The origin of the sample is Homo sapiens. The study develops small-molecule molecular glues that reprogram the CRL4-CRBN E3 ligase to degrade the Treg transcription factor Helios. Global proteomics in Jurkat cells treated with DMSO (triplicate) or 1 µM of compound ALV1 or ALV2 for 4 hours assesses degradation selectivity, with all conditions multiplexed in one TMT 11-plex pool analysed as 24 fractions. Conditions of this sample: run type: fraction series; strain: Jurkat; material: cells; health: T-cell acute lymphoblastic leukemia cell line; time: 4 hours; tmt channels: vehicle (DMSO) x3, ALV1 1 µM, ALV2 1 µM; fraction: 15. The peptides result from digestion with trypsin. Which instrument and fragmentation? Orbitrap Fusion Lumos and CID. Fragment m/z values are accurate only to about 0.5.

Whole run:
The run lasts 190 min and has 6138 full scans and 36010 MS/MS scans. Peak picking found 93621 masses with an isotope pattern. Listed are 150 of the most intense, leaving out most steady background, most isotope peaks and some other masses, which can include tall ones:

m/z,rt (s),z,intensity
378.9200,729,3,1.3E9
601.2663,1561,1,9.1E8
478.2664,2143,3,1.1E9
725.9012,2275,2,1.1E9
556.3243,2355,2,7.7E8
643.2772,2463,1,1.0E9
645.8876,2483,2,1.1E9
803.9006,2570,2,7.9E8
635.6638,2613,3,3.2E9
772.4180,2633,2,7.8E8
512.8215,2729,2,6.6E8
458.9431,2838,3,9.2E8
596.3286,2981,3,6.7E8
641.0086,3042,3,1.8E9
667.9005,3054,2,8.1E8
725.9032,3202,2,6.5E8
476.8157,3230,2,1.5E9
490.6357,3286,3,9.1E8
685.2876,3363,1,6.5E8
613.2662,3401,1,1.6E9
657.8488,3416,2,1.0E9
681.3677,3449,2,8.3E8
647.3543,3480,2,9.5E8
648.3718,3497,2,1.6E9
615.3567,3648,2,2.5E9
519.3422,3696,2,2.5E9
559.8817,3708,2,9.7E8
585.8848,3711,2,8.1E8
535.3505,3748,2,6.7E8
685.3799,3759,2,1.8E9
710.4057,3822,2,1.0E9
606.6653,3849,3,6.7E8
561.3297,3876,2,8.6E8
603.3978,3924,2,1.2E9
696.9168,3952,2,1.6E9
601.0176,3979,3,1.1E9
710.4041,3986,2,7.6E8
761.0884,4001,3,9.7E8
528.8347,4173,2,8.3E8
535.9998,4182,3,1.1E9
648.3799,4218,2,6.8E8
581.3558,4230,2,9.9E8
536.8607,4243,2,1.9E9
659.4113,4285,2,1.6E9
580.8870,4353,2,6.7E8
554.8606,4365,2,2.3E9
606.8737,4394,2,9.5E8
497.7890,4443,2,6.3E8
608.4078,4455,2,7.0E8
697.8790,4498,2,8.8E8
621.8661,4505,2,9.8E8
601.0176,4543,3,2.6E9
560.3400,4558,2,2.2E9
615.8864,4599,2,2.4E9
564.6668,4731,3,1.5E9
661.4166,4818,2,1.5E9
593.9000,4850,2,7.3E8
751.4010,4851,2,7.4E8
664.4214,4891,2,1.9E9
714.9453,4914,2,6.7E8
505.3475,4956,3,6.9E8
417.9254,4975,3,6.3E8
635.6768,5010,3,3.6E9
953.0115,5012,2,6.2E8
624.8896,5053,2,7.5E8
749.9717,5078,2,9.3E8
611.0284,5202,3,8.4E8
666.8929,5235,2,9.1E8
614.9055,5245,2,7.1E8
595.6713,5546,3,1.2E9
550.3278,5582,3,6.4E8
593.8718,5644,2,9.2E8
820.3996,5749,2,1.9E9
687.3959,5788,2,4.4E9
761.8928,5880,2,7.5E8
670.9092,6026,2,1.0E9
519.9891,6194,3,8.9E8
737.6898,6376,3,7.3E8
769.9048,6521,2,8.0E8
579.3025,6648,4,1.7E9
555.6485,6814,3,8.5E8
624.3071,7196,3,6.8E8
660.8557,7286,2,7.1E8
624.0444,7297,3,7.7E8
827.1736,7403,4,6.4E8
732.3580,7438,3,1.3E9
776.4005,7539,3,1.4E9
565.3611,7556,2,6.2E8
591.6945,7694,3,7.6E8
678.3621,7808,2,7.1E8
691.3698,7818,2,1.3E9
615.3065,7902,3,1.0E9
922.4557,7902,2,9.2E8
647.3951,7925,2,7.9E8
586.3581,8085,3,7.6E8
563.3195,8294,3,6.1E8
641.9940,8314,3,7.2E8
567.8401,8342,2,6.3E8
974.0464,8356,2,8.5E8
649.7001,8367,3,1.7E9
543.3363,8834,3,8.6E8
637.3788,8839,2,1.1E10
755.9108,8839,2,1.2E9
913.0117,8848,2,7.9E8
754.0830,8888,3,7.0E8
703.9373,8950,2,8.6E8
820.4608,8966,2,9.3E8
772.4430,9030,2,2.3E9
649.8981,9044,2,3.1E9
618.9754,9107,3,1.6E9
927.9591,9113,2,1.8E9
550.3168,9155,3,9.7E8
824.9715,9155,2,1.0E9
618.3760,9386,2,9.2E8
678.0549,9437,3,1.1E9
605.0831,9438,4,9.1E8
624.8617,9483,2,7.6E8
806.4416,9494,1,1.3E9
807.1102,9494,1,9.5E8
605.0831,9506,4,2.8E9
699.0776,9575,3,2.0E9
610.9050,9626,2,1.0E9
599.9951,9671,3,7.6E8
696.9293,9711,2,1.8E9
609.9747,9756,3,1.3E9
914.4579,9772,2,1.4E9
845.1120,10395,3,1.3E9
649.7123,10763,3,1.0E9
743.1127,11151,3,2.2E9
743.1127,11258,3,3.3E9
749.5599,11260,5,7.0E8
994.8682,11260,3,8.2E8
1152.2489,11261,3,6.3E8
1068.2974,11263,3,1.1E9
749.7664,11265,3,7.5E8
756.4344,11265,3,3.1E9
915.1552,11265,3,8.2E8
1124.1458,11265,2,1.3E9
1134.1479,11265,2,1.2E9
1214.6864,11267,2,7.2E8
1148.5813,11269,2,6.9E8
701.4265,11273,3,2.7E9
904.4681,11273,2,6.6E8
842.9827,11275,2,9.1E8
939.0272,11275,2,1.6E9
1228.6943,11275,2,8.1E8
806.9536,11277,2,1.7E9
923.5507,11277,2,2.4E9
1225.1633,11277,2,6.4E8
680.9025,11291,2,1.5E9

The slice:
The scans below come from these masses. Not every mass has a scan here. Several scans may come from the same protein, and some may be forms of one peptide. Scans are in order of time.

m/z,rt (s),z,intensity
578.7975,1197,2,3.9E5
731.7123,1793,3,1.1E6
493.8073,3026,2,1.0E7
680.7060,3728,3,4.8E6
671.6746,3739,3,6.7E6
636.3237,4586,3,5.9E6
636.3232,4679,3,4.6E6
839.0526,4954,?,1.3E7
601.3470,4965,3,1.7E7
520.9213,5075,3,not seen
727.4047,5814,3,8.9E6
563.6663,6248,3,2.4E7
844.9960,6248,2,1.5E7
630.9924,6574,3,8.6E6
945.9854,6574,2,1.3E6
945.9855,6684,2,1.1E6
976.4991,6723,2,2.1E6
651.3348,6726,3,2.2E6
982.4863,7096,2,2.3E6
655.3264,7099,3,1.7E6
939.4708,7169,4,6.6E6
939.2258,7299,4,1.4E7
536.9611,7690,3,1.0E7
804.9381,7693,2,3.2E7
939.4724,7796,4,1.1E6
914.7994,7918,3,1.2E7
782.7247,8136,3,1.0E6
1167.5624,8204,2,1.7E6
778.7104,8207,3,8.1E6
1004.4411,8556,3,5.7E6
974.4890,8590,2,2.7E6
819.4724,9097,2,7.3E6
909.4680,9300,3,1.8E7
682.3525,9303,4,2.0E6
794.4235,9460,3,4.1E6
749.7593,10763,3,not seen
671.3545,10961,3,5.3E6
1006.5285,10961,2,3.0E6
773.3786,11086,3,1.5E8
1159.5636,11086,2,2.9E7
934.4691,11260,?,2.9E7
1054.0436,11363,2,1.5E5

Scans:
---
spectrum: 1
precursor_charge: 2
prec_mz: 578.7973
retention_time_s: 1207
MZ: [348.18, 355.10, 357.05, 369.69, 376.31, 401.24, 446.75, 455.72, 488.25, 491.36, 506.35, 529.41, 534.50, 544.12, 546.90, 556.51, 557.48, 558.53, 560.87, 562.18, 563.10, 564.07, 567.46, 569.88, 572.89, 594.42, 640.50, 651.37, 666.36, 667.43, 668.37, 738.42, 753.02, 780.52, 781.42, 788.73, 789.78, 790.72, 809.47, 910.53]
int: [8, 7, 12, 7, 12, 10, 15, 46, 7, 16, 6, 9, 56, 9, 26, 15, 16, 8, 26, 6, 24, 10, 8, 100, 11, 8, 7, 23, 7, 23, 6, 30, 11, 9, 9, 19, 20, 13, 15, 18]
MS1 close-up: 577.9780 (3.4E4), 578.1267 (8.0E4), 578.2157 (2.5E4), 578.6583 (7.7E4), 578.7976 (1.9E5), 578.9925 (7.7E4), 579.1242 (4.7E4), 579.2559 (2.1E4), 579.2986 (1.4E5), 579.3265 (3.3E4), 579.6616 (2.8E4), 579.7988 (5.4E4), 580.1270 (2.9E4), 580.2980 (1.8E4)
Interpretation: VFTASC[Carbamidomethyl]DK[TMT6plex]
Certainty: very high
Protein: mRNA export factor RAE1 (RAE1, P78406)
Fragment ions: b3 348.18, y4(2+) 369.69, y1 376.31, b4-H2O 401.24, y6(2+) 455.72, b5-H2O 488.25, y2 491.36, b5 506.35, y7(2+) 529.41, precursor-H2O(2+) 569.88, y3 651.37, b6 666.36, y4 738.42, b7 781.42, y5 809.47, y6 910.53

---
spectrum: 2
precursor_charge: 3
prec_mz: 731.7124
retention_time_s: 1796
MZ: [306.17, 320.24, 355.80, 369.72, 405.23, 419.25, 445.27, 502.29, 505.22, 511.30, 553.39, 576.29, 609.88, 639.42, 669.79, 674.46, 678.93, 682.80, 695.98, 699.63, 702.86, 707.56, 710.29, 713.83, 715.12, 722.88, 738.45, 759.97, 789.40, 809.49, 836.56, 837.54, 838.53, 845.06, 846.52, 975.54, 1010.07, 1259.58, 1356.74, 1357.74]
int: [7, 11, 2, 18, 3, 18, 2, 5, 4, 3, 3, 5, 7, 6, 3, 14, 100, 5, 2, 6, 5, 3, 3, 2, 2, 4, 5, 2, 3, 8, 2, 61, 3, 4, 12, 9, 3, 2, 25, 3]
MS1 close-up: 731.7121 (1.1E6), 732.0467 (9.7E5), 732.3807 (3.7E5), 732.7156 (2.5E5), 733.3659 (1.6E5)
Interpretation: [TMT6plex]-SQGHVVPGGGLEGGGVASQDR
Certainty: very high
Protein: Scaffold attachment factor B2 (SAFB2, Q14151)
Fragment ions: b4(2+) 320.24, b5(2+) 369.72, b6(2+) 419.25, b2 445.27, b3 502.29, y4 505.22, b10(2+) 553.39, y5 576.29, b11(2+) 609.88, b4 639.42, b12(2+) 674.46, y15(2+) 678.93, b13(2+) 702.86, b5 738.45, b15(2+) 759.97, y8 789.40, b6 837.54, b6 M+1 838.53, b17(2+) 845.06, y9 or y18(2+) 846.52, y10 975.54, b20(2+) 1010.07, y14 1259.58, y15 1356.74, y15 M+1 1357.74

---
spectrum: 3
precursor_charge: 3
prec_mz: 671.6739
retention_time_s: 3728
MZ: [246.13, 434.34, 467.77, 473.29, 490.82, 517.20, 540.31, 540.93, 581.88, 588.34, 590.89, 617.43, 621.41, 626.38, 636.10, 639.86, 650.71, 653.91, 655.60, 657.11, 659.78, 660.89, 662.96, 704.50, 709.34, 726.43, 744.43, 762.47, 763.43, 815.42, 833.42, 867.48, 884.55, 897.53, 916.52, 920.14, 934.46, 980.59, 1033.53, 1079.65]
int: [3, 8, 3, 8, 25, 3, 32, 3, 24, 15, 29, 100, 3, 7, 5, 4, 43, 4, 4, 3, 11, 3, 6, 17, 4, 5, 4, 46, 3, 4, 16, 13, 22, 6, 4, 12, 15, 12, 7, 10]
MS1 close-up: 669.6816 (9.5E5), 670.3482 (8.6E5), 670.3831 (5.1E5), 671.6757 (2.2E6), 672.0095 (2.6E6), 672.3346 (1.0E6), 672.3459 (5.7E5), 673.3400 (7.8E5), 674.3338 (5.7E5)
Interpretation: [TMT6plex]-SGDSQYIVTASSDNLAR
Certainty: very high
Protein: Target of rapamycin complex subunit LST8 (MLST8, Q9BVC4)
Fragment ions: y2 246.13, b6(2+) 434.34, y9(2+) 467.77, y4 473.29, b7(2+) 490.82, y10(2+) 517.20, b8(2+) 540.31, b9-H2O(2+) 581.88, y5 588.34, b9(2+) 590.89, b10-H2O(2+) 617.43, b10(2+) 626.38, y12(2+) 655.60, b5 or b12-H2O(2+) 704.50, y7-H2O 744.43, y7 762.47, y7 M+1 763.43, y8-H2O 815.42, y8 833.42, b6 867.48, b15(2+) 884.55, y9-H2O 916.52, b16(2+) 920.14, y9 934.46, b7 980.59, y10 1033.53, b8 1079.65

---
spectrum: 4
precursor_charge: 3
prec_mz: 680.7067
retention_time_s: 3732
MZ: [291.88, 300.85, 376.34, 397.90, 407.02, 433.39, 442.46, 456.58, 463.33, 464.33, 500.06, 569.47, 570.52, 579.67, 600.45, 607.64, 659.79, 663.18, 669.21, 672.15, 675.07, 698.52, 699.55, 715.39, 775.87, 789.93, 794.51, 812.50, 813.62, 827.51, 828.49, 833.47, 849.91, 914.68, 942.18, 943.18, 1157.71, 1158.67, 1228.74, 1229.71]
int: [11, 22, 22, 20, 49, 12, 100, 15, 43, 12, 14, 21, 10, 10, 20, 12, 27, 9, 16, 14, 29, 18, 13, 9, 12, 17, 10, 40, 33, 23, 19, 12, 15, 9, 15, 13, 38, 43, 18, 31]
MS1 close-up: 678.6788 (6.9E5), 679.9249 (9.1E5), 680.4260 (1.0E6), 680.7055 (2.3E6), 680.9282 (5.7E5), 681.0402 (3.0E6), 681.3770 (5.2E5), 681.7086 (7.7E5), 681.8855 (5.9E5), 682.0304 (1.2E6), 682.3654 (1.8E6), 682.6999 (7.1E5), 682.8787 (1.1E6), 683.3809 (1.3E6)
Interpretation: [TMT6plex]-ILIEESQDAPDHSK[TMT6plex]
Certainty: very high
Protein: Transcription factor E2F7 (E2F7, Q96AV8)
Fragment ions: y3(2+) 300.85, y1 376.34, y5(2+) 407.02, y6(2+) 442.46, y2 463.33, y2 M+1 464.33, y7(2+) 500.06, b3 569.47, b3 M+1 570.52, b8(2+) 579.67, y3 600.45, y9(2+) 607.64, y10(2+) 672.15, precursor-H2O(3+) 675.07, b4 698.52, y4 715.39, y5-H2O 794.51, y5 812.50, b5 827.51, y13(2+) 849.91, b6 914.68, b8 1157.71, b9 1228.74

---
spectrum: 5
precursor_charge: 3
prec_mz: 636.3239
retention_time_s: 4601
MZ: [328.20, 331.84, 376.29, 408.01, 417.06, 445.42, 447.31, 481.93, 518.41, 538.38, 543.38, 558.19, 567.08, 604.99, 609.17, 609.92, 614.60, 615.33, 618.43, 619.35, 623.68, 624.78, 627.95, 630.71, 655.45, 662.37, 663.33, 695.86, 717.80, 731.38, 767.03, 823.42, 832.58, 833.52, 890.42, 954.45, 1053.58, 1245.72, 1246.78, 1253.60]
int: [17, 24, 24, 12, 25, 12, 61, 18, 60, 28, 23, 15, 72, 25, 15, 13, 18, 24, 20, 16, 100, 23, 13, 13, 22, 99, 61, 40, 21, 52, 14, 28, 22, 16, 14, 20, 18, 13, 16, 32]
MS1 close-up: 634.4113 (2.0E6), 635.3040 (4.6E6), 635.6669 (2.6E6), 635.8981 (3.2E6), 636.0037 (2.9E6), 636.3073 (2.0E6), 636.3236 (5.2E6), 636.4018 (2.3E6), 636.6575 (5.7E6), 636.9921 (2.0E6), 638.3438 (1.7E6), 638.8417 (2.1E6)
Interpretation: [TMT6plex]-AIAM[Oxidation]SLGQDIPM[Oxidation]DQR
Certainty: low
Protein: E3 ubiquitin-protein ligase HUWE1 (HUWE1, Q7Z6Z7), if the peptide is right
Fragment ions: y5(2+) 331.84, b7(2+) 445.42, y9(2+) 538.38, b9(2+) 567.08, b10(2+) 623.68, precursor-H2O(3+) 630.71, y5 662.37, b6 832.58, y7 890.42, b10 1245.72

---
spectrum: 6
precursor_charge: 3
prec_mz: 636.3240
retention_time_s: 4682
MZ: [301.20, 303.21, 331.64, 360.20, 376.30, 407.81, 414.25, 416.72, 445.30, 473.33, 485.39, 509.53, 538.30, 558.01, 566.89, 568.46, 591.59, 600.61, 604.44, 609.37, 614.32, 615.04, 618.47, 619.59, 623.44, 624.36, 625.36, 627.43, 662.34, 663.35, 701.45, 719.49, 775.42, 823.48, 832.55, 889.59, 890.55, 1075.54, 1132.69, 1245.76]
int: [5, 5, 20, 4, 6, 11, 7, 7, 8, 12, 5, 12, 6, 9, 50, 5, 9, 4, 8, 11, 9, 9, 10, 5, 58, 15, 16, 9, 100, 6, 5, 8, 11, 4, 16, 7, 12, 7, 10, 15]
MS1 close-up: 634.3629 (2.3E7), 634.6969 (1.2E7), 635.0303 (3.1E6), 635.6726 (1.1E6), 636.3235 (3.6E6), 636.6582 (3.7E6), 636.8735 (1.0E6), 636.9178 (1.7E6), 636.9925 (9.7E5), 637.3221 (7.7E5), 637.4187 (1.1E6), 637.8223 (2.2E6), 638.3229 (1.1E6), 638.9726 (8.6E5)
Interpretation: [TMT6plex]-AIAM[Oxidation]SLGQDIPM[Oxidation]DQR
Certainty: very high
Protein: E3 ubiquitin-protein ligase HUWE1 (HUWE1, Q7Z6Z7)
Fragment ions: b1 301.20, y2 303.21, y5(2+) 331.64, b2 414.25, b7(2+) 445.30, b3 485.39, b8(2+) 509.53, y9(2+) 538.30, b9-H2O(2+) 558.01, b9(2+) 566.89, a4 604.44, b10-H2O(2+) or b4-H2O 614.32, b10(2+) 623.44, y5 662.34, y5 M+1 663.35, b5-H2O 701.45, b5 719.49, y6 775.42, b6 832.55, b7 889.59, y7 890.55, y9 1075.54, b9 1132.69, b10 1245.76

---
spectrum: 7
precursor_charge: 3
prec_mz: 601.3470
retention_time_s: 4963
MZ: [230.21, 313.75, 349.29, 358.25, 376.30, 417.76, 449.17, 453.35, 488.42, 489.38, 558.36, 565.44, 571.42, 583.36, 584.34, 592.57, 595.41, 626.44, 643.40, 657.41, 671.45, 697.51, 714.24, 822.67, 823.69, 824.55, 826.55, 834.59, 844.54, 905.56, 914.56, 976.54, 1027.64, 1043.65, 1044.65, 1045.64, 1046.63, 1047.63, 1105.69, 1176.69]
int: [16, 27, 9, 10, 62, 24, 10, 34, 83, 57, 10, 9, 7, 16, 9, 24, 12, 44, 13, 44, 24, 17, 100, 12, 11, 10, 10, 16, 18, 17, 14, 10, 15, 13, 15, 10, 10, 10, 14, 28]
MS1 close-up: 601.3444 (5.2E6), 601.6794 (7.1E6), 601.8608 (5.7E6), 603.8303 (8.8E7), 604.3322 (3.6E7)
Interpretation: [TMT6plex]-EAQLYAAQ[Deamidated]AHLK[TMT6plex]
Certainty: very high
Protein: Nuclear autoantigenic sperm protein (NASP, P49321)
Fragment ions: y3(2+) 313.75, y4(2+) 349.29, y1-H2O 358.25, y1 376.30, b5(2+) 417.76, y6(2+) 449.17, b6(2+) 453.35, b3 558.36, precursor-H2O(3+) 595.41, y3 626.44, b10(2+) 657.41, b4 671.45, y4 697.51, b11(2+) 714.24, y5 826.55, b5 834.59, b6 905.56, b7 976.54, b8 1105.69, b9 1176.69

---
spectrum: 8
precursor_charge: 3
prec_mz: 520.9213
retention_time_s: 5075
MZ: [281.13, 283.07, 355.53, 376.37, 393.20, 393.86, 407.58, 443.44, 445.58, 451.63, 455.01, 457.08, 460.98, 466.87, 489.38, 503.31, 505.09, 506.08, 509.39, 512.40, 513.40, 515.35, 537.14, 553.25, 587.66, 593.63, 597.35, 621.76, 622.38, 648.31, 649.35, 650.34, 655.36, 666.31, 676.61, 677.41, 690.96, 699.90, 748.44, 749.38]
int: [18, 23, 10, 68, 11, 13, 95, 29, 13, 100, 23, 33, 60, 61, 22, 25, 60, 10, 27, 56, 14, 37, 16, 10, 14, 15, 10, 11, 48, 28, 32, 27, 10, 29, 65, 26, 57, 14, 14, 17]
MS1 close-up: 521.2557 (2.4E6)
Interpretation: [TMT6plex]-LSMDHVC[Carbamidomethyl]LGHY
Certainty: high
Protein: Legumain (LGMN, Q99538)
Fragment ions: y3 376.37, b5(2+) 407.58, y7(2+) 443.44, b6(2+) 457.08, b10(3+) 460.98, y4 489.38, precursor-H2O(3+) 515.35, b7(2+) 537.14, b8(2+) 593.63, y5 649.35, b4 676.61, b4 M+1 677.41, y6 748.44

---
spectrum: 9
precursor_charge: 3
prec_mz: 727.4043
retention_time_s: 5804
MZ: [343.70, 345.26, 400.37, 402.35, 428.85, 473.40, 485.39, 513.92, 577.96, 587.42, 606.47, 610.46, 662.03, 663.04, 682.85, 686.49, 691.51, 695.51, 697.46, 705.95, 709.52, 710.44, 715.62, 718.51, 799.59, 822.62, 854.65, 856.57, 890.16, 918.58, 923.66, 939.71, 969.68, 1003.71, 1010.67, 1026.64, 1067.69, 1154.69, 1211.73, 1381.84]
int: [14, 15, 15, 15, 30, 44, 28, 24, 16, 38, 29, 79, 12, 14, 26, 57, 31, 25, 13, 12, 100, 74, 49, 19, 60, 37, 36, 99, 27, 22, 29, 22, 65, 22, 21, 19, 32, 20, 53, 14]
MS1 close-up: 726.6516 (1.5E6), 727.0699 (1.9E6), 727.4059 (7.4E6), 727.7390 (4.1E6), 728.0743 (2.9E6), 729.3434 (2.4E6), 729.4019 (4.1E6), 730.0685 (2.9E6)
Interpretation: [TMT6plex]-N[Deamidated]NQVLGIGSGSTIVHAVQR
Certainty: moderate
Next best: [TMT6plex]-NN[Deamidated]QVLGIGSGSTIVHAVQR - very low; [TMT6plex]-NNQ[Deamidated]VLGIGSGSTIVHAVQR - very low
Same sequence; the site is what is uncertain.
Protein: Ribose-5-phosphate isomerase (RPIA, P49247)
Fragment ions under the best match: b1 345.26, b5(2+) 400.37, y3 402.35, b6(2+) 428.85, y4 473.40, b7(2+) 485.39, b8(2+) 513.92, y11(2+) 577.96, b3 587.42, y12(2+) 606.47, y5 610.46, y13(2+) 663.04, b4 686.49, y14(2+) or y6-H2O 691.51, y6 709.52, b5 799.59, y7 822.62, b15(2+) 854.65, b6 856.57, b16(2+) 890.16, y18(2+) 918.58, y8 923.66, b17(2+) 939.71, b7 969.68, b18(2+) 1003.71, y9 1010.67, b8 1026.64, y10 1067.69, y11 1154.69, y12 1211.73, y14 1381.84

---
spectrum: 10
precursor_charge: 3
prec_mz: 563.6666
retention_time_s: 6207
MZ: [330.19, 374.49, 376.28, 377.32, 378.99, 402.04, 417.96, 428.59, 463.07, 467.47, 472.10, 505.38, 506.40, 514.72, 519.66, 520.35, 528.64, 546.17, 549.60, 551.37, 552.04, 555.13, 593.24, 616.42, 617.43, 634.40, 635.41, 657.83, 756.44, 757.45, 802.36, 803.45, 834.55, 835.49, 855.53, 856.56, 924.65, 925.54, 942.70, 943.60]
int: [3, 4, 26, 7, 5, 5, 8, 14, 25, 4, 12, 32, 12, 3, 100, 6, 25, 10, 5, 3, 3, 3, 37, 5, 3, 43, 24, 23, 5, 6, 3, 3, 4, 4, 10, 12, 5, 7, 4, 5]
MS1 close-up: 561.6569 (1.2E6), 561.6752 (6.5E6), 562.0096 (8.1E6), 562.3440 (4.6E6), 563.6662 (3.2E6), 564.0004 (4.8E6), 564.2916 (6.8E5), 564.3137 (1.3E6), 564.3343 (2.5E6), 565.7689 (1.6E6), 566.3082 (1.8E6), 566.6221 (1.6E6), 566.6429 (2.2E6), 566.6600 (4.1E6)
Interpretation: [TMT6plex]-QGEVIVSIEEK[TMT6plex]
Certainty: very high
Protein: Nuclear autoantigenic sperm protein (NASP, P49321)
Fragment ions: a1 330.19, y1 376.28, y1 M+1 377.32, y5(2+) 417.96, b6(2+) 428.59, b7-H2O(2+) 463.07, y6(2+) 467.47, b7(2+) 472.10, y2 505.38, y2 M+1 506.40, b8-H2O(2+) 519.66, b8(2+) 528.64, b9(2+) 593.24, y3-H2O 616.42, y3 634.40, y3 M+1 635.41, b5 756.44, y5 834.55, b6 855.53, b7-NH3 925.54, b7 942.70

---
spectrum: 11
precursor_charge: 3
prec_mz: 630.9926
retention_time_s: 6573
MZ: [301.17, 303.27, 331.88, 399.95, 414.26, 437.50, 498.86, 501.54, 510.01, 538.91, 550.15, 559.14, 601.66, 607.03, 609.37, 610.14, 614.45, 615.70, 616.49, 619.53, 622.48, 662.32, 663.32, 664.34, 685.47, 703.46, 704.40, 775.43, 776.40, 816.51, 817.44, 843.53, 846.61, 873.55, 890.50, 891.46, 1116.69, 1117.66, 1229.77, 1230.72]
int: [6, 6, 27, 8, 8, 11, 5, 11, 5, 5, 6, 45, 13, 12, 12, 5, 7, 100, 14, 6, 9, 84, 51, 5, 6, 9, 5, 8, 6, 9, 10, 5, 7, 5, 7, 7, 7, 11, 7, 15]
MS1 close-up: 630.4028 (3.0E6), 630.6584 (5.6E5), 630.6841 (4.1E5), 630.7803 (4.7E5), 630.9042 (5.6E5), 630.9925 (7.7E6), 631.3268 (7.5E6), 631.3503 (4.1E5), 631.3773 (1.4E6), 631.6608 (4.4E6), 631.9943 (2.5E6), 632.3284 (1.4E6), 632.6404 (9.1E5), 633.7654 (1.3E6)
Compared with scan 6, the neutral mass is about 15.99 Da lighter. Shared peaks include scan 6's b1, b2, y2, y5, y5(2+), y6 and y7. Shifted by that mass, divided by the ion's charge: that scan's b5 to 703.46, b6 to 816.51, b7 to 873.55, b7(2+) to 437.50, b8(2+) to 501.54.
Interpretation: [TMT6plex]-AIAMSLGQDIPM[Oxidation]DQR
Certainty: very high
Protein: E3 ubiquitin-protein ligase HUWE1 (HUWE1, Q7Z6Z7)
Fragment ions: b1 301.17, y2 303.27, y5(2+) 331.88, b2 414.26, b7(2+) 437.50, b8(2+) 501.54, y8(2+) 510.01, b9(2+) 559.14, b10(2+) 615.70, y5 662.32, b5-H2O 685.47, b5 703.46, y6 775.43, b6 816.51, b7 873.55, y7 890.50, b9 1116.69, b10 1229.77

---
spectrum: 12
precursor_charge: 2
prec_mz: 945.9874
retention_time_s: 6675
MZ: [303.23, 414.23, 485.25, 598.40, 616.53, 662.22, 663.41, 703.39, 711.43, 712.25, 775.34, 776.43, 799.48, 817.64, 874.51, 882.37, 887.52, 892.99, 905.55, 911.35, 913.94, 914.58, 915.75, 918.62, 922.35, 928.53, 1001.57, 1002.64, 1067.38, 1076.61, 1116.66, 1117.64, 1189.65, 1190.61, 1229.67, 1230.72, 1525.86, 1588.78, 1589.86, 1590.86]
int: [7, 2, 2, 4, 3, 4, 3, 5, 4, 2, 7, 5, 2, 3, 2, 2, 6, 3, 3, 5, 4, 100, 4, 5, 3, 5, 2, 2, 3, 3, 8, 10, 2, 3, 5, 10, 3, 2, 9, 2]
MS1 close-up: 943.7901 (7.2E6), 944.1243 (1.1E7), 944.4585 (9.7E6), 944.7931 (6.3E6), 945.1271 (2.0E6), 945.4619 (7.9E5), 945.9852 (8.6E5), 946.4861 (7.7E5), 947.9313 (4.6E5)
Same neutral mass as scan 11, in a different charge state, but 2 min later. Shared peaks include scan 11's b2, b5, b9, b10, y2, y5 and y6.
Interpretation: [TMT6plex]-AIAMSLGQDIPM[Oxidation]DQR
Certainty: very high
Protein: E3 ubiquitin-protein ligase HUWE1 (HUWE1, Q7Z6Z7)
Fragment ions: y2 303.23, b2 414.23, b3 485.25, b4-H2O 598.40, b4 616.53, y5 662.22, b5 703.39, y6 775.34, y6 M+1 776.43, b6-NH3 799.48, b8 1001.57, b9 1116.66, b10 1229.67, b13 1588.78

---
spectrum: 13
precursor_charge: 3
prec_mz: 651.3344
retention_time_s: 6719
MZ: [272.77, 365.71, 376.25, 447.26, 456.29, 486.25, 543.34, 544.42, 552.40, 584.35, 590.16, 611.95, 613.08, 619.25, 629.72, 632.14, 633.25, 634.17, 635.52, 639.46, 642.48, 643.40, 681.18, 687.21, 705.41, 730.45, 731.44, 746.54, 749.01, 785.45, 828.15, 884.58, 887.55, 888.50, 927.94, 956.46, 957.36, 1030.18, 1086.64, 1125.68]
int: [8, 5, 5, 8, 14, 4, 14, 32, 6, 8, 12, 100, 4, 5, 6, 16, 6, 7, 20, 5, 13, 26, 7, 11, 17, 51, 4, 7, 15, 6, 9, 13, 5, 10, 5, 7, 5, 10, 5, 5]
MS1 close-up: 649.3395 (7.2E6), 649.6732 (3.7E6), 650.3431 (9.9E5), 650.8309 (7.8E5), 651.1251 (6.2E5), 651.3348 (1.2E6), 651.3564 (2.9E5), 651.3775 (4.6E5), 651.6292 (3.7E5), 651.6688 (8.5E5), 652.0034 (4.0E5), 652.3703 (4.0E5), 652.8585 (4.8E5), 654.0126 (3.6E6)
Interpretation: [TMT6plex]-GC[Carbamidomethyl]PVSPPGWELSPSPR
Certainty: very high
Protein: Probable tRNA (uracil-O(2)-)-methyltransferase (TRMT44, Q8IYL2)
Fragment ions: b2 447.26, y4 456.29, y8(2+) 486.25, y5 543.34, b3 544.42, b9(2+) 584.35, y11(2+) 611.95, y6-NH3 639.46, b4 643.40, b5 730.45, b5 M+1 731.44, b12(2+) 749.01, y7 785.45, y10 1125.68

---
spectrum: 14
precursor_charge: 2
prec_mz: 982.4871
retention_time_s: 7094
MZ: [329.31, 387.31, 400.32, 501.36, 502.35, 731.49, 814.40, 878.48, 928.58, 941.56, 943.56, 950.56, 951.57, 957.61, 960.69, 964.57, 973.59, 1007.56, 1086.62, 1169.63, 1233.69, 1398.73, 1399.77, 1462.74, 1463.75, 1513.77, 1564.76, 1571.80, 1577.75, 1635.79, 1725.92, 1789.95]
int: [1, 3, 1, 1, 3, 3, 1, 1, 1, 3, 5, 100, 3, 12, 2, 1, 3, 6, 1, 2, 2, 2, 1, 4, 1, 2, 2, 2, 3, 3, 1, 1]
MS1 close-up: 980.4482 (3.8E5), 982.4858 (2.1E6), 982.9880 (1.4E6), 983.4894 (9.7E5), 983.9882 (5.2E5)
Interpretation: [TMT6plex]-VATTEM[Oxidation]EPGWDDLVR
Certainty: very high
Protein: EPM2A-interacting protein 1 (EPM2AIP1, Q7L775)
Fragment ions: b1 329.31, y3 387.31, b2 400.32, b3 501.36, y4 502.35, b5 731.49, b6 878.48, y8 957.61, precursor-H2O(2+) 973.59, b7 1007.56, y10 1233.69, b11 1462.74, y13 1564.76, b12 1577.75, y14 1635.79, b14 1789.95

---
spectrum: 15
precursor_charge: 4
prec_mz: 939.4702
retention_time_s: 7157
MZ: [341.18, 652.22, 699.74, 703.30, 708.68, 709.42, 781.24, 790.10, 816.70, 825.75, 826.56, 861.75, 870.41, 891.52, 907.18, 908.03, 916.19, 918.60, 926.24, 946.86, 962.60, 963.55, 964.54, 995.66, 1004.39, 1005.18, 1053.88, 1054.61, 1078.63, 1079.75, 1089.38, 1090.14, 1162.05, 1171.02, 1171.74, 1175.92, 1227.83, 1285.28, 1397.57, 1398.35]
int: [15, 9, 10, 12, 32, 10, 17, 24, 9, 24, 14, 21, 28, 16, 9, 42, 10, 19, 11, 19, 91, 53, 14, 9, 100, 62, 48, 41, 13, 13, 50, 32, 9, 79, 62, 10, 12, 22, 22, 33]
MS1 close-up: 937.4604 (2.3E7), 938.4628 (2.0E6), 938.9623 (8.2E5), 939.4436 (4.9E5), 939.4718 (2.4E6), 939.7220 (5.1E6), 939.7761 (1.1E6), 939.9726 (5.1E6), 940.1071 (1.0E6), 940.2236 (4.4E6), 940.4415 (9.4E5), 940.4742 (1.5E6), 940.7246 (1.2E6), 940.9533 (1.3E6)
Interpretation: not identified

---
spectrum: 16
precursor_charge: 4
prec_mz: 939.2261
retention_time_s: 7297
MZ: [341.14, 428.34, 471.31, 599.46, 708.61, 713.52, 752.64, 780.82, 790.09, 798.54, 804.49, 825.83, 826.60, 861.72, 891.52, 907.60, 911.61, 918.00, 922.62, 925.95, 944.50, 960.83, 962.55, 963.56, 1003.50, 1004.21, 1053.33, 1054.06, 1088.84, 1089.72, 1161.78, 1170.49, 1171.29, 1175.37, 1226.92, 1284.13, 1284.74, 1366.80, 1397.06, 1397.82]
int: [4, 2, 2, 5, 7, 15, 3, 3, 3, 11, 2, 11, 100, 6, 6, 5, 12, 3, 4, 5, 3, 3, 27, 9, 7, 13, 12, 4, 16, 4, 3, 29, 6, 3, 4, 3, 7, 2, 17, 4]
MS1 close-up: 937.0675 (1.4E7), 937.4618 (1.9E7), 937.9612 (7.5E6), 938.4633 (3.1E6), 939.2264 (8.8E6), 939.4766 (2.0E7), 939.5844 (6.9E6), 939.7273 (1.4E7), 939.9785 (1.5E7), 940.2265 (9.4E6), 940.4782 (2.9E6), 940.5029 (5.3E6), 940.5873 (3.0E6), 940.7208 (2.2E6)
Interpretation: [TMT6plex]-SNGTNTSAPQDIYAVNGIAFHPVHGTLATVGSDGR
Certainty: very high
Protein: mRNA export factor RAE1 (RAE1, P78406)
Fragment ions: b3-NH3 471.31, y15(2+) 752.64, b6 804.49, y16(2+) or b14(2+) 825.83, y17(2+) 861.72, b7 891.52, y18(2+) 918.00, b8-H2O 944.50, b8 962.55, b8 M+1 963.56, y20(2+) 1003.50, y21(2+) 1053.33, y22(2+) or b30(3+) 1088.84, y23(2+) or y12 1170.49, y24(2+) 1226.92, y14 1366.80, y27(2+) 1397.06

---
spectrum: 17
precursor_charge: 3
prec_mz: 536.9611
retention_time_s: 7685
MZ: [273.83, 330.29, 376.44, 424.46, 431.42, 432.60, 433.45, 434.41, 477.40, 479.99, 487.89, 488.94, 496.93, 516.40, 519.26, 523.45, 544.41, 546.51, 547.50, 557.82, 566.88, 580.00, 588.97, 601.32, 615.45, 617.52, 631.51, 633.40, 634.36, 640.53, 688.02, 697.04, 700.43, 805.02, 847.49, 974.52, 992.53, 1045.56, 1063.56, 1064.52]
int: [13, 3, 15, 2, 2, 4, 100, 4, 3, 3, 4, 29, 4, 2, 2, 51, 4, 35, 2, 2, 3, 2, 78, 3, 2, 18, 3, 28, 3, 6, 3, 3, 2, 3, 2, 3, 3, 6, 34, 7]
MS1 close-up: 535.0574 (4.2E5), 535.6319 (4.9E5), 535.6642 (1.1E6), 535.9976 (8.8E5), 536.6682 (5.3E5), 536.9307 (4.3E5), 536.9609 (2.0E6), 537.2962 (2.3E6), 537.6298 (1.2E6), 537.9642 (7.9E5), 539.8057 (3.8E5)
Interpretation: TDIFGVEETAIGK[TMT6plex]
Certainty: very high
Protein: Splicing factor 3A subunit 1 (SF3A1, Q15459)
Fragment ions: y3(2+) 273.83, b3 330.29, y1 376.44, y2 433.45, y2 M+1 434.41, b4 477.40, y7-H2O(2+) 479.99, b9-H2O(2+) 487.89, y7(2+) 488.94, b9(2+) 496.93, b5-H2O 516.40, b10-H2O(2+) 523.45, y3 546.51, y3 M+1 547.50, y9(2+) 566.88, b11-H2O(2+) 580.00, b11(2+) 588.97, b6-H2O 615.45, y4 617.52, y10-H2O(2+) 631.51, b6 633.40, b6 M+1 634.36, y10(2+) 640.53, y11-H2O(2+) 688.02, y11(2+) 697.04, b9-H2O 974.52, b9 992.53, b10-H2O 1045.56, b10 1063.56, b10 M+1 1064.52

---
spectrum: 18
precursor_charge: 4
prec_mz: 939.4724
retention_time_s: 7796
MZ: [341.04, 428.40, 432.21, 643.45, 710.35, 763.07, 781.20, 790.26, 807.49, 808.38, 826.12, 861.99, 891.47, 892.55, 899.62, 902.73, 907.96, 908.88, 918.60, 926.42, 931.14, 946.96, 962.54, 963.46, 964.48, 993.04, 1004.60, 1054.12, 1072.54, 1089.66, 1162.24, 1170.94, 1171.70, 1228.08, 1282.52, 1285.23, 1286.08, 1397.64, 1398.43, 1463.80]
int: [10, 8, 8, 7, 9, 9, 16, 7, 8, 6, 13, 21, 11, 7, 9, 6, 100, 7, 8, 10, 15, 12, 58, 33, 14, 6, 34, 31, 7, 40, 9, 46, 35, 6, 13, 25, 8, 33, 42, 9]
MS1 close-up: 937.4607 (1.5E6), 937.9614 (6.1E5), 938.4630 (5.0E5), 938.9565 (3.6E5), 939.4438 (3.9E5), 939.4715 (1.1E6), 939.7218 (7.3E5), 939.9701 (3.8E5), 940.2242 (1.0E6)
Interpretation: unidentified

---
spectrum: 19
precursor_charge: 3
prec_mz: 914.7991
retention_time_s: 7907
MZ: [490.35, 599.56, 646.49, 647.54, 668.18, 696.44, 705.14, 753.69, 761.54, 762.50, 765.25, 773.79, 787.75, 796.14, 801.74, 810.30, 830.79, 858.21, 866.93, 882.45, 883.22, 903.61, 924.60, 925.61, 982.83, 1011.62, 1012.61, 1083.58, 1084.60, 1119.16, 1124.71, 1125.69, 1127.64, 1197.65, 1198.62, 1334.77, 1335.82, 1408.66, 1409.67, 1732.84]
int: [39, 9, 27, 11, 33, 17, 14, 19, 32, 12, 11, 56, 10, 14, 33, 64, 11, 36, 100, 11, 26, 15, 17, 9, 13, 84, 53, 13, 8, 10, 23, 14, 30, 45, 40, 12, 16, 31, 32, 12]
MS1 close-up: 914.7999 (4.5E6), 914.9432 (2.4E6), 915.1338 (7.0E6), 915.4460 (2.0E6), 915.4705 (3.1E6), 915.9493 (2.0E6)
Interpretation: [TMT6plex]-M[Oxidation]YDLNSNNPNPIISYDGVNK[TMT6plex]
Certainty: very high
Protein: Target of rapamycin complex subunit LST8 (MLST8, Q9BVC4)
Fragment ions: y2 490.35, b8(2+) 599.56, y4 646.49, y4 M+1 647.54, y10(2+) 668.18, b10(2+) 705.14, b11(2+) 753.69, y5 761.54, y5 M+1 762.50, y12(2+) 773.79, b12(2+) 810.30, y13(2+) 830.79, b13(2+) 866.93, b5 882.45, y6 924.60, y6 M+1 925.61, b15-H2O(2+) 982.83, y7 1011.62, y7 M+1 1012.61, b7 1083.58, b7 M+1 1084.60, y8 1124.71, y8 M+1 1125.69, b8 1197.65, b8 M+1 1198.62, y10 1334.77, b10 1408.66, b10 M+1 1409.67

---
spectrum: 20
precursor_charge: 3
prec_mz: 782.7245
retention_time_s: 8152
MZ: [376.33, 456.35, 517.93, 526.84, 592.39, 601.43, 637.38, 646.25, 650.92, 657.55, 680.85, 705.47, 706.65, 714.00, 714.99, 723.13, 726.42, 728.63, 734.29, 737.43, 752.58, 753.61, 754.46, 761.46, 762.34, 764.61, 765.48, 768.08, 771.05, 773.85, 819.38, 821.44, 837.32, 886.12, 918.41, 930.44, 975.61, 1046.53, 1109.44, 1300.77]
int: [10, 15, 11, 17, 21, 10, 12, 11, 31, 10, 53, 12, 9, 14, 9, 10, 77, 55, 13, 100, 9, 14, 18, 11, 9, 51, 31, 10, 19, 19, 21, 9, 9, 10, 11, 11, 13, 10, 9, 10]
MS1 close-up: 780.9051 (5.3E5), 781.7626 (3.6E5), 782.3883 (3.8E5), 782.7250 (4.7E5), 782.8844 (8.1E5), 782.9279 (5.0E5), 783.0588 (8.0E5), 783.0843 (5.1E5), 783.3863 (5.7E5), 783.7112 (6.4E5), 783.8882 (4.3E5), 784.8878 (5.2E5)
Interpretation: [TMT6plex]-YTVQFTTMVQVNEETGNR
Certainty: low
Protein: E3 ubiquitin-protein ligase HUWE1 (HUWE1, Q7Z6Z7), if the peptide is right
Fragment ions: b8(2+) 601.43, b9(2+) 650.92, y6 705.47, b11(2+) 764.61, y7 819.38, b12(2+) 821.44, b13(2+) 886.12, y8 918.41, y9 1046.53, b9 1300.77

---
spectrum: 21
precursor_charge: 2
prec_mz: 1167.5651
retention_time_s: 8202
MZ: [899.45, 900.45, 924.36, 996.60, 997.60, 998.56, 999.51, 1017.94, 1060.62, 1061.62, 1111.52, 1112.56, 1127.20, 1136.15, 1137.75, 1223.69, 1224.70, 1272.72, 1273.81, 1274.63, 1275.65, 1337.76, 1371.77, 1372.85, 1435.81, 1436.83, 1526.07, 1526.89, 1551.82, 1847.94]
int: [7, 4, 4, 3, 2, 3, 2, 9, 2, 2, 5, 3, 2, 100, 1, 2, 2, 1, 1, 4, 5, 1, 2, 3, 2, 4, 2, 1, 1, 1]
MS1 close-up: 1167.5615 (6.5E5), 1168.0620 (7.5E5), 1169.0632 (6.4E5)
Interpretation: [TMT6plex]-C[Carbamidomethyl]YC[Carbamidomethyl]ADVIYPM[Oxidation]AVVATAER
Certainty: high
Protein: mRNA export factor RAE1 (RAE1, P78406)
Fragment ions: b5 899.45, b5 M+1 900.45, b6 998.56, b6 M+1 999.51, y10 1060.62, b7 1111.52, b7 M+1 1112.56, b8 1274.63, b9 1371.77

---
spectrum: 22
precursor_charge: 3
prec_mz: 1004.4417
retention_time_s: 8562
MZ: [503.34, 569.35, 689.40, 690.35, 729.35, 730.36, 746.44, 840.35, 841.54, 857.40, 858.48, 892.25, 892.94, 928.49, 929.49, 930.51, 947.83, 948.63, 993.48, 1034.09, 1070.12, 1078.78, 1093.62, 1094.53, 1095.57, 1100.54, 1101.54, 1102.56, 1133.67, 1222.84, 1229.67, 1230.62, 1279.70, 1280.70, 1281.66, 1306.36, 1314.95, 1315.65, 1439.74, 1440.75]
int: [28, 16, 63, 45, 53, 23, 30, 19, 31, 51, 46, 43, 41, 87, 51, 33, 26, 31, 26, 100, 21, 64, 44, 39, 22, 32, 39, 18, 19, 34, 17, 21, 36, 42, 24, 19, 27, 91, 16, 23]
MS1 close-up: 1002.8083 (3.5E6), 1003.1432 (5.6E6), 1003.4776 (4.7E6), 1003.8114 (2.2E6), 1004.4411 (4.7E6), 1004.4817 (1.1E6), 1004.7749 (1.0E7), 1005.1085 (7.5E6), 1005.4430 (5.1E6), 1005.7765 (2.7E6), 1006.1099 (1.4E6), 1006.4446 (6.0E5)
Interpretation: [TMT6plex]-C[Carbamidomethyl]IWGPSYWC[Carbamidomethyl]QNTETAAQC[Carbamidomethyl]NAVEH
Certainty: very high
Protein: Prosaposin (PSAP, P07602)
Fragment ions: b2 503.34, y5 569.35, b3 689.40, y6 729.35, y6 M+1 730.36, b4 746.44, y7-NH3 840.35, b11(2+) 841.54, y7 857.40, b12(2+) 892.25, y8 928.49, y8 M+1 929.49, b7 1093.62, y10 1100.54, y19(2+) 1133.67, y11 1229.67, b8 1279.70, b20(2+) 1314.95, b9 1439.74

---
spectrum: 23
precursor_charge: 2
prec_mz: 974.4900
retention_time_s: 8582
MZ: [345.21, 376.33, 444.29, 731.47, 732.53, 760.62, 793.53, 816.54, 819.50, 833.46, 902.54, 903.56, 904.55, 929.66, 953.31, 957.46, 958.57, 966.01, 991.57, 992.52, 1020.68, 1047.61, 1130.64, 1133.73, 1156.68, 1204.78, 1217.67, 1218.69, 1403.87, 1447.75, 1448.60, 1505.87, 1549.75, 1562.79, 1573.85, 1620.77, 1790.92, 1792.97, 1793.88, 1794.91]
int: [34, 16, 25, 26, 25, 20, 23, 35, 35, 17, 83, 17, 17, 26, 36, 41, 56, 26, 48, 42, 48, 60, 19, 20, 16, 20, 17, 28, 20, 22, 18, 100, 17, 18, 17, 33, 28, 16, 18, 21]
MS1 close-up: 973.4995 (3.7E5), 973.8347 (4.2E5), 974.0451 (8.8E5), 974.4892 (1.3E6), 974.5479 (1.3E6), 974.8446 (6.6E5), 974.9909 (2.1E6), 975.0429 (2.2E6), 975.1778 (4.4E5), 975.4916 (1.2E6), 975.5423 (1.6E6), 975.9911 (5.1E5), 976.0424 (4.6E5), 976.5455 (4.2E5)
Compared with scan 14, the neutral mass is about 15.99 Da lighter. The peaks in common include scan 14's b5 and y8. Moved by the same mass: that scan's b7 to 991.57, y10 to 1217.67.
Interpretation: [TMT6plex]-VATTEMEPGWDDLVR
Certainty: low
Protein: EPM2A-interacting protein 1 (EPM2AIP1, Q7L775), if the peptide is right
Fragment ions: b5 731.47, y8 957.46, b7 991.57, y10 1217.67, y12 1447.75, y12 M+1 1448.60

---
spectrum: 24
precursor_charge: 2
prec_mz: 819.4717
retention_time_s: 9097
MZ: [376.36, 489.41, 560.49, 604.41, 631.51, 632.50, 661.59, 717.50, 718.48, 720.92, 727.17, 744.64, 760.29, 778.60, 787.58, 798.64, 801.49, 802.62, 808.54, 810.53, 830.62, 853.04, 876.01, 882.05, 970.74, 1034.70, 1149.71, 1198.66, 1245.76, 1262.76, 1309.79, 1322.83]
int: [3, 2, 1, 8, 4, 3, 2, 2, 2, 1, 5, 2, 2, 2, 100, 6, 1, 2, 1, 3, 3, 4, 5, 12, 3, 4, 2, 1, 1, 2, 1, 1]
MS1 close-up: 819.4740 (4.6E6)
Interpretation: [TMT6plex]-VC[Carbamidomethyl]DLIM[Oxidation]TAIK[TMT6plex]
Certainty: high
Protein: E3 ubiquitin-protein ligase HUWE1 (HUWE1, Q7Z6Z7)
Fragment ions: y1 376.36, y3 560.49, b3 604.41, y4 661.59, b4 717.50, precursor-H2O(2+) 810.53, b5 830.62, y7 1034.70, b8 1149.71, b9 1262.76

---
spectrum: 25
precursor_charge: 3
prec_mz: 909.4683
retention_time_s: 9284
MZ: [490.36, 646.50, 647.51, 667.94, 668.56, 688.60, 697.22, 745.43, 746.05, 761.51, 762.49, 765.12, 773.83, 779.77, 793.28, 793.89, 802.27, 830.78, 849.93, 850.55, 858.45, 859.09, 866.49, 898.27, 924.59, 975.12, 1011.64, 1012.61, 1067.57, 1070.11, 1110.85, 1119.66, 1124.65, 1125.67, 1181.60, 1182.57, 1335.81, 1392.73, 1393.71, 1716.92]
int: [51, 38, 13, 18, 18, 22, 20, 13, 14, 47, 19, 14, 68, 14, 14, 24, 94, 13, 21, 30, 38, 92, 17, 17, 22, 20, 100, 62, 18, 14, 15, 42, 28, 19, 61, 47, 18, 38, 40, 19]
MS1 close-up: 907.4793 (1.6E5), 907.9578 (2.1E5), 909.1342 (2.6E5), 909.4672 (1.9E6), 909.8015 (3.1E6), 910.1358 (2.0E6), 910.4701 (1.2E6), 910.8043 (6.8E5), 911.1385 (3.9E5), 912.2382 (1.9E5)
Relative to scan 19, the neutral mass is about 15.99 Da lighter. The peaks in common include that scan's y4, y5, y6, y7, y8, y10(2+), y12(2+) and y13(2+). Moved by the same mass, divided by the ion's charge: scan 19's b5 to 866.49, b7 to 1067.57, b8 to 1181.60, b10 to 1392.73, b10(2+) to 697.22.
Interpretation: [TMT6plex]-MYDLNSNNPNPIISYDGVNK[TMT6plex]
Certainty: very high
Protein: Target of rapamycin complex subunit LST8 (MLST8, Q9BVC4)
Fragment ions: y2 490.36, y4 646.50, y4 M+1 647.51, y10(2+) 667.94, b10(2+) 697.22, b11(2+) 745.43, y5 761.51, y5 M+1 762.49, y12(2+) 773.83, b12(2+) 802.27, y13(2+) 830.78, b13(2+) 858.45, b5 866.49, y6 924.59, y7 1011.64, y7 M+1 1012.61, b7 1067.57, y8 1124.65, y8 M+1 1125.67, b8 1181.60, b8 M+1 1182.57, b10 1392.73, b10 M+1 1393.71

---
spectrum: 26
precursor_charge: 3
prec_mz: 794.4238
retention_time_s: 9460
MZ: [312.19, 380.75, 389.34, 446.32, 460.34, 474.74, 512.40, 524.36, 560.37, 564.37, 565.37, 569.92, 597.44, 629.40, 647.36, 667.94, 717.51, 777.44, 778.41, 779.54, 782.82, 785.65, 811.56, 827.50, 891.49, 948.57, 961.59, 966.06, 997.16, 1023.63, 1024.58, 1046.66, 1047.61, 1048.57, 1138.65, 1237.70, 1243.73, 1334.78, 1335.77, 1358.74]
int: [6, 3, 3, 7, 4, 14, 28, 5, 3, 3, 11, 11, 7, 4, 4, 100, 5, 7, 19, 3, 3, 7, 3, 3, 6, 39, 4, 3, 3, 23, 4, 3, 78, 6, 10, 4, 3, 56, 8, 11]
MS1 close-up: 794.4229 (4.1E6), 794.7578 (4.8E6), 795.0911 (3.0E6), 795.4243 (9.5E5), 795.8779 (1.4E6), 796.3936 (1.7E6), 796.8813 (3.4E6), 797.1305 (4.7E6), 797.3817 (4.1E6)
Interpretation: [TMT6plex]-AC[Carbamidomethyl]VSMLGVPVDPDTLHATLR
Certainty: very high
Protein: E3 ubiquitin-protein ligase HUWE1 (HUWE1, Q7Z6Z7)
Fragment ions: y3 389.34, y4 460.34, b7(2+) 474.74, y9(2+) 512.40, b3 560.37, y10(2+) 569.92, y5 597.44, b4-H2O 629.40, b4 647.36, y12(2+) 667.94, y13(2+) 717.51, b5 778.41, b5 M+1 779.54, y7 811.56, b14-H2O(2+) 827.50, b6 891.49, b7 948.57, b17(2+) 997.16, y9 1023.63, y9 M+1 1024.58, b8 or b18(2+) 1047.61, y10 1138.65, y11 1237.70, b10 1243.73, y12 1334.78, y12 M+1 1335.77, b11 1358.74

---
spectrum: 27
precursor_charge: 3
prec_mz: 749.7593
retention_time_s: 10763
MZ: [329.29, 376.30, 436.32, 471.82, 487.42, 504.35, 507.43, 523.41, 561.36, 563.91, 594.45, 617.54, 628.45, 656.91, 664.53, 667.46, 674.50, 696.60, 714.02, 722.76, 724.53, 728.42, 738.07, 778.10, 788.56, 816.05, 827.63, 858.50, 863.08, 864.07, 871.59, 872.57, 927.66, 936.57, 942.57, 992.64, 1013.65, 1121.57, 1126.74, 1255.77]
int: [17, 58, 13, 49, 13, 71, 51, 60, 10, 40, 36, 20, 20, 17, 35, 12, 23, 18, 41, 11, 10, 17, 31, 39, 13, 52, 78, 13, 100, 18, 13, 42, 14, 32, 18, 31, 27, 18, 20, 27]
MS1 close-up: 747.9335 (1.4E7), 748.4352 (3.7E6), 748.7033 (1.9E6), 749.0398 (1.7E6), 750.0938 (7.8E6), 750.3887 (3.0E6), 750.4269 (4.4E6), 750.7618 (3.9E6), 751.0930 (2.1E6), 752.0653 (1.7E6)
Interpretation: [TMT6plex]-VPLQGFAALEGM[Oxidation]NGIQK[TMT6plex]
Certainty: very high
Protein: E3 ubiquitin-protein ligase HUWE1 (HUWE1, Q7Z6Z7)
Fragment ions: b1 329.29, y1 376.30, b6(2+) 436.32, y2-NH3 487.42, y2 504.35, b8(2+) 507.43, y8(2+) 561.36, b9(2+) 563.91, y3 617.54, b10(2+) 628.45, b11(2+) 656.91, b4 667.46, y4 674.50, a5 696.60, b5 724.53, y5 788.56, b14(2+) 816.05, b6 871.59, b15(2+) 872.57, b16-H2O(2+) 927.66, b16(2+) 936.57, b7 942.57, y7 992.64, b8 1013.65, y8 1121.57, b9 1126.74, b10 1255.77

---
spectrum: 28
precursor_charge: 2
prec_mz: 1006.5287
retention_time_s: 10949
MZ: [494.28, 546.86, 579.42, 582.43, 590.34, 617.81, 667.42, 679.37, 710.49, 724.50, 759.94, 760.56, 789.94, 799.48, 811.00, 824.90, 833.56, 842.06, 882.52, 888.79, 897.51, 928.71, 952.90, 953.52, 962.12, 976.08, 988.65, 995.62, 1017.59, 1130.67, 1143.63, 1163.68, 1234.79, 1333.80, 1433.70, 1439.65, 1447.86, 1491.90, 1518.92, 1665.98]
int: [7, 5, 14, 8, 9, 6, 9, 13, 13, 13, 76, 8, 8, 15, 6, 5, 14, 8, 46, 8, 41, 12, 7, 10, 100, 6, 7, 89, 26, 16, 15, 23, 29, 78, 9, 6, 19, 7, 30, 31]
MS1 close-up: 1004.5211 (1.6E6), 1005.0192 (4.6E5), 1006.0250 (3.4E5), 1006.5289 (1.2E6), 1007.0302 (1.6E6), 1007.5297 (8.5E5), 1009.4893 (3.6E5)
Interpretation: [TMT6plex]-HLVMGDIPAAVNAFQEA
Certainty: very high
Protein: Nuclear autoantigenic sperm protein (NASP, P49321)
Fragment ions: y4 494.28, b8(2+) 546.86, b3 579.42, b9(2+) 582.43, b10(2+) 617.81, b11(2+) 667.42, y6 679.37, b4 710.49, b12(2+) 724.50, b13(2+) 759.94, b14(2+) 833.56, b6 882.52, b15(2+) 897.51, b16(2+) 962.12, b7 995.62, y10 1017.59, y11 1130.67, b9 1163.68, b10 1234.79, b11 1333.80, y14 1433.70, b12 1447.86, b13 1518.92, b14 1665.98

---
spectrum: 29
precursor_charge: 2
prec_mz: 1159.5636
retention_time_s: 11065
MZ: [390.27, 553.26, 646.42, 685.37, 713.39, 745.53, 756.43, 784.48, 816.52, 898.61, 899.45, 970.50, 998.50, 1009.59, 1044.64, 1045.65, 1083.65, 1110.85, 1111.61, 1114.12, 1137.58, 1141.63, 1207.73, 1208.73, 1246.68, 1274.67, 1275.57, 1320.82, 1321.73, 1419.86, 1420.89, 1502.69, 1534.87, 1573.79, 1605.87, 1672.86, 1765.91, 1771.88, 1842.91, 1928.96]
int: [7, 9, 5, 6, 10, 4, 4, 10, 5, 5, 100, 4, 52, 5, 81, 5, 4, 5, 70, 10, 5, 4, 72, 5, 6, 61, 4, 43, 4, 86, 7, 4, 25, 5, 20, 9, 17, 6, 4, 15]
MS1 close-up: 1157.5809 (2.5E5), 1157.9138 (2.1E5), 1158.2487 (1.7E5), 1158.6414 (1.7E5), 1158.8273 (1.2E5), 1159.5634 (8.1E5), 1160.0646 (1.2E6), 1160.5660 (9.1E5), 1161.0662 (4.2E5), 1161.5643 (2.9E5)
Compared with scan 21, the neutral mass is about 16.00 Da lighter. The peaks in common include scan 21's b5, b6, b7 and b8. Moved by the same mass: scan 21's y10 to 1044.64.
Interpretation: [TMT6plex]-C[Carbamidomethyl]YC[Carbamidomethyl]ADVIYPMAVVATAER
Certainty: very high
Protein: mRNA export factor RAE1 (RAE1, P78406)
Fragment ions: b1 390.27, b2 553.26, y6 646.42, a3 685.37, b3 713.39, y7 745.53, a4 756.43, b4 784.48, y8 816.52, b5 899.45, a6 970.50, b6 998.50, y10 1044.64, y10 M+1 1045.65, a7 1083.65, b7 1111.61, y11 1207.73, y11 M+1 1208.73, a8 1246.68, b8 1274.67, b8 M+1 1275.57, y12 1320.82, y12 M+1 1321.73, y13 1419.86, y13 M+1 1420.89, b10 1502.69, y14 1534.87, b11 1573.79, y15 1605.87, b12 1672.86, y16 1765.91, b13 1771.88, b14 1842.91, y17 1928.96

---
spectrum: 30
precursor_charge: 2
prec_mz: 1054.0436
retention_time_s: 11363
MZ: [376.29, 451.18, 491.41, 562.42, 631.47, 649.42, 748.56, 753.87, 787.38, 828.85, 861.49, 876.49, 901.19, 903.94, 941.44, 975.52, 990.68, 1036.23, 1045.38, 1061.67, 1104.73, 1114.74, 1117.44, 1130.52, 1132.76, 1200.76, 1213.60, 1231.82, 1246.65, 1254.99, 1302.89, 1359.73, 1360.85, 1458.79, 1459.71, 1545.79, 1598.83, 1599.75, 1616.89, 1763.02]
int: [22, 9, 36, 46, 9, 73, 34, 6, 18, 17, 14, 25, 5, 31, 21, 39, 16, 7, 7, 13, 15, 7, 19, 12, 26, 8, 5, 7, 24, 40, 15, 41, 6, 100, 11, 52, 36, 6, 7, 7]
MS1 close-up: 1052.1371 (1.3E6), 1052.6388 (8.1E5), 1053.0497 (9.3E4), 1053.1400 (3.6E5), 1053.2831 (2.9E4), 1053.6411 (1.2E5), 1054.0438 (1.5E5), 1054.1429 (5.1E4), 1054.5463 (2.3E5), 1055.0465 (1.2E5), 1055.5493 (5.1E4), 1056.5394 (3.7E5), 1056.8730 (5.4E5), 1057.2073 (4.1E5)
Interpretation: [Acetyl]-AMESTATAAVAAELVSADK[TMT6plex]
Certainty: very high
Protein: Nuclear autoantigenic sperm protein (NASP, P49321)
Fragment ions: y1 376.29, y2 491.41, y3 562.42, y4-H2O 631.47, y4 649.42, y5 748.56, b8-H2O 787.38, y6 861.49, b9 876.49, b10 975.52, y7 990.68, precursor-H2O(2+) 1045.38, y8 1061.67, y9-H2O 1114.74, b12 1117.44, y9 1132.76, y10 1231.82, b13 1246.65, y11 1302.89, b14 1359.73, b14 M+1 1360.85, b15 1458.79, b15 M+1 1459.71, b16 1545.79, b17-H2O 1598.83, b17-H2O M+1 1599.75, b17 1616.89

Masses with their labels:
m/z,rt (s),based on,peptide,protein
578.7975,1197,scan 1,VFTASC[Carbamidomethyl]DK[TMT6plex],RAE1
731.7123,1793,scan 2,[TMT6plex]-SQGHVVPGGGLEGGGVASQDR,SAFB2
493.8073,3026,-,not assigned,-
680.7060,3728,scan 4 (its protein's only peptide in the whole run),[TMT6plex]-ILIEESQDAPDHSK[TMT6plex],E2F7 (rests on one peptide)
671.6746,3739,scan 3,[TMT6plex]-SGDSQYIVTASSDNLAR,MLST8
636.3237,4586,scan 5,[TMT6plex]-AIAM[Oxidation]SLGQDIPM[Oxidation]DQR (uncertain),"HUWE1, if the peptide is right"
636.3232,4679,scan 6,[TMT6plex]-AIAM[Oxidation]SLGQDIPM[Oxidation]DQR,HUWE1
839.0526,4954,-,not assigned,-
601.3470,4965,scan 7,[TMT6plex]-EAQLYAAQ[Deamidated]AHLK[TMT6plex],NASP
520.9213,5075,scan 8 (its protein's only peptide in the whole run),[TMT6plex]-LSMDHVC[Carbamidomethyl]LGHY,LGMN (rests on one peptide)
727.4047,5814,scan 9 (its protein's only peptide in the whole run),[TMT6plex]-N[Deamidated]NQVLGIGSGSTIVHAVQR (site uncertain),RPIA (rests on one peptide)
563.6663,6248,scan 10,[TMT6plex]-QGEVIVSIEEK[TMT6plex],NASP
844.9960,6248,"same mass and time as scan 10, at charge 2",[TMT6plex]-QGEVIVSIEEK[TMT6plex],NASP
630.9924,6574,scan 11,[TMT6plex]-AIAMSLGQDIPM[Oxidation]DQR,HUWE1
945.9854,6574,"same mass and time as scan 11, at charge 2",[TMT6plex]-AIAMSLGQDIPM[Oxidation]DQR,HUWE1
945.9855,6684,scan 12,[TMT6plex]-AIAMSLGQDIPM[Oxidation]DQR,HUWE1
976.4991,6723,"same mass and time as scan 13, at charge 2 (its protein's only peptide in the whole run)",[TMT6plex]-GC[Carbamidomethyl]PVSPPGWELSPSPR,TRMT44 (rests on one peptide)
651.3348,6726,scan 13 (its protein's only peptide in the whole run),[TMT6plex]-GC[Carbamidomethyl]PVSPPGWELSPSPR,TRMT44 (rests on one peptide)
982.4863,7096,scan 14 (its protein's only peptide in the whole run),[TMT6plex]-VATTEM[Oxidation]EPGWDDLVR,EPM2AIP1 (rests on one peptide)
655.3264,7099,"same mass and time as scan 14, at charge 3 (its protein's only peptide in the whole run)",[TMT6plex]-VATTEM[Oxidation]EPGWDDLVR,EPM2AIP1 (rests on one peptide)
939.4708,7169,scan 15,not assigned,-
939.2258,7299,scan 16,[TMT6plex]-SNGTNTSAPQDIYAVNGIAFHPVHGTLATVGSDGR,RAE1
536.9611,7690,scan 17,TDIFGVEETAIGK[TMT6plex],SF3A1
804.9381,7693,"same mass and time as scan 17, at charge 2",TDIFGVEETAIGK[TMT6plex],SF3A1
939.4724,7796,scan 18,not assigned,-
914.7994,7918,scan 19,[TMT6plex]-M[Oxidation]YDLNSNNPNPIISYDGVNK[TMT6plex],MLST8
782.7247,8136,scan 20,[TMT6plex]-YTVQFTTMVQVNEETGNR (uncertain),"HUWE1, if the peptide is right"
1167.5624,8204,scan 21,[TMT6plex]-C[Carbamidomethyl]YC[Carbamidomethyl]ADVIYPM[Oxidation]AVVATAER,RAE1
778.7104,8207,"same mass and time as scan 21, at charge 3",[TMT6plex]-C[Carbamidomethyl]YC[Carbamidomethyl]ADVIYPM[Oxidation]AVVATAER,RAE1
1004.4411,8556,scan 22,[TMT6plex]-C[Carbamidomethyl]IWGPSYWC[Carbamidomethyl]QNTETAAQC[Carbamidomethyl]NAVEH,PSAP
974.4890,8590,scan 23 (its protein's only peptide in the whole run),[TMT6plex]-VATTEMEPGWDDLVR (uncertain),"EPM2AIP1, if the peptide is right (rests on one peptide)"
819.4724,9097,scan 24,[TMT6plex]-VC[Carbamidomethyl]DLIM[Oxidation]TAIK[TMT6plex],HUWE1
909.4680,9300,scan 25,[TMT6plex]-MYDLNSNNPNPIISYDGVNK[TMT6plex],MLST8
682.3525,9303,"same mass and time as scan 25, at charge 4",[TMT6plex]-MYDLNSNNPNPIISYDGVNK[TMT6plex],MLST8
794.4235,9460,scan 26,[TMT6plex]-AC[Carbamidomethyl]VSMLGVPVDPDTLHATLR,HUWE1
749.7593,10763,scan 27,[TMT6plex]-VPLQGFAALEGM[Oxidation]NGIQK[TMT6plex],HUWE1
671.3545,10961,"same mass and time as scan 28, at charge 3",[TMT6plex]-HLVMGDIPAAVNAFQEA,NASP
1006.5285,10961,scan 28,[TMT6plex]-HLVMGDIPAAVNAFQEA,NASP
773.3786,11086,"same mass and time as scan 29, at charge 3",[TMT6plex]-C[Carbamidomethyl]YC[Carbamidomethyl]ADVIYPMAVVATAER,RAE1
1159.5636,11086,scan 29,[TMT6plex]-C[Carbamidomethyl]YC[Carbamidomethyl]ADVIYPMAVVATAER,RAE1
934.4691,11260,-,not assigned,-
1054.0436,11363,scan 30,[Acetyl]-AMESTATAAVAAELVSADK[TMT6plex],NASP

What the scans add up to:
- Scans 1, 16, 21 and 29: 3 peptides of mRNA export factor RAE1 (RAE1, P78406). These scans cover residues 101-108, 173-190 and 262-296 of its 368 residues.
- Scans 3, 19 and 25: 2 peptides of Target of rapamycin complex subunit LST8 (MLST8, Q9BVC4). These scans cover residues 67-86 and 279-295 of its 326 residues.
- Scans 6, 11, 12, 24, 26 and 27: 4 peptides of E3 ubiquitin-protein ligase HUWE1 (HUWE1, Q7Z6Z7). These scans cover residues 1378-1392, 1461-1470, 1761-1780 and 4306-4322 of its 4374 residues. Scans 5 and 20 may belong here too.
- Scans 7, 10, 28 and 30: 4 peptides of Nuclear autoantigenic sperm protein (NASP, P49321). These scans cover residues 2-20, 53-69, 263-273 and 536-547 of its 788 residues.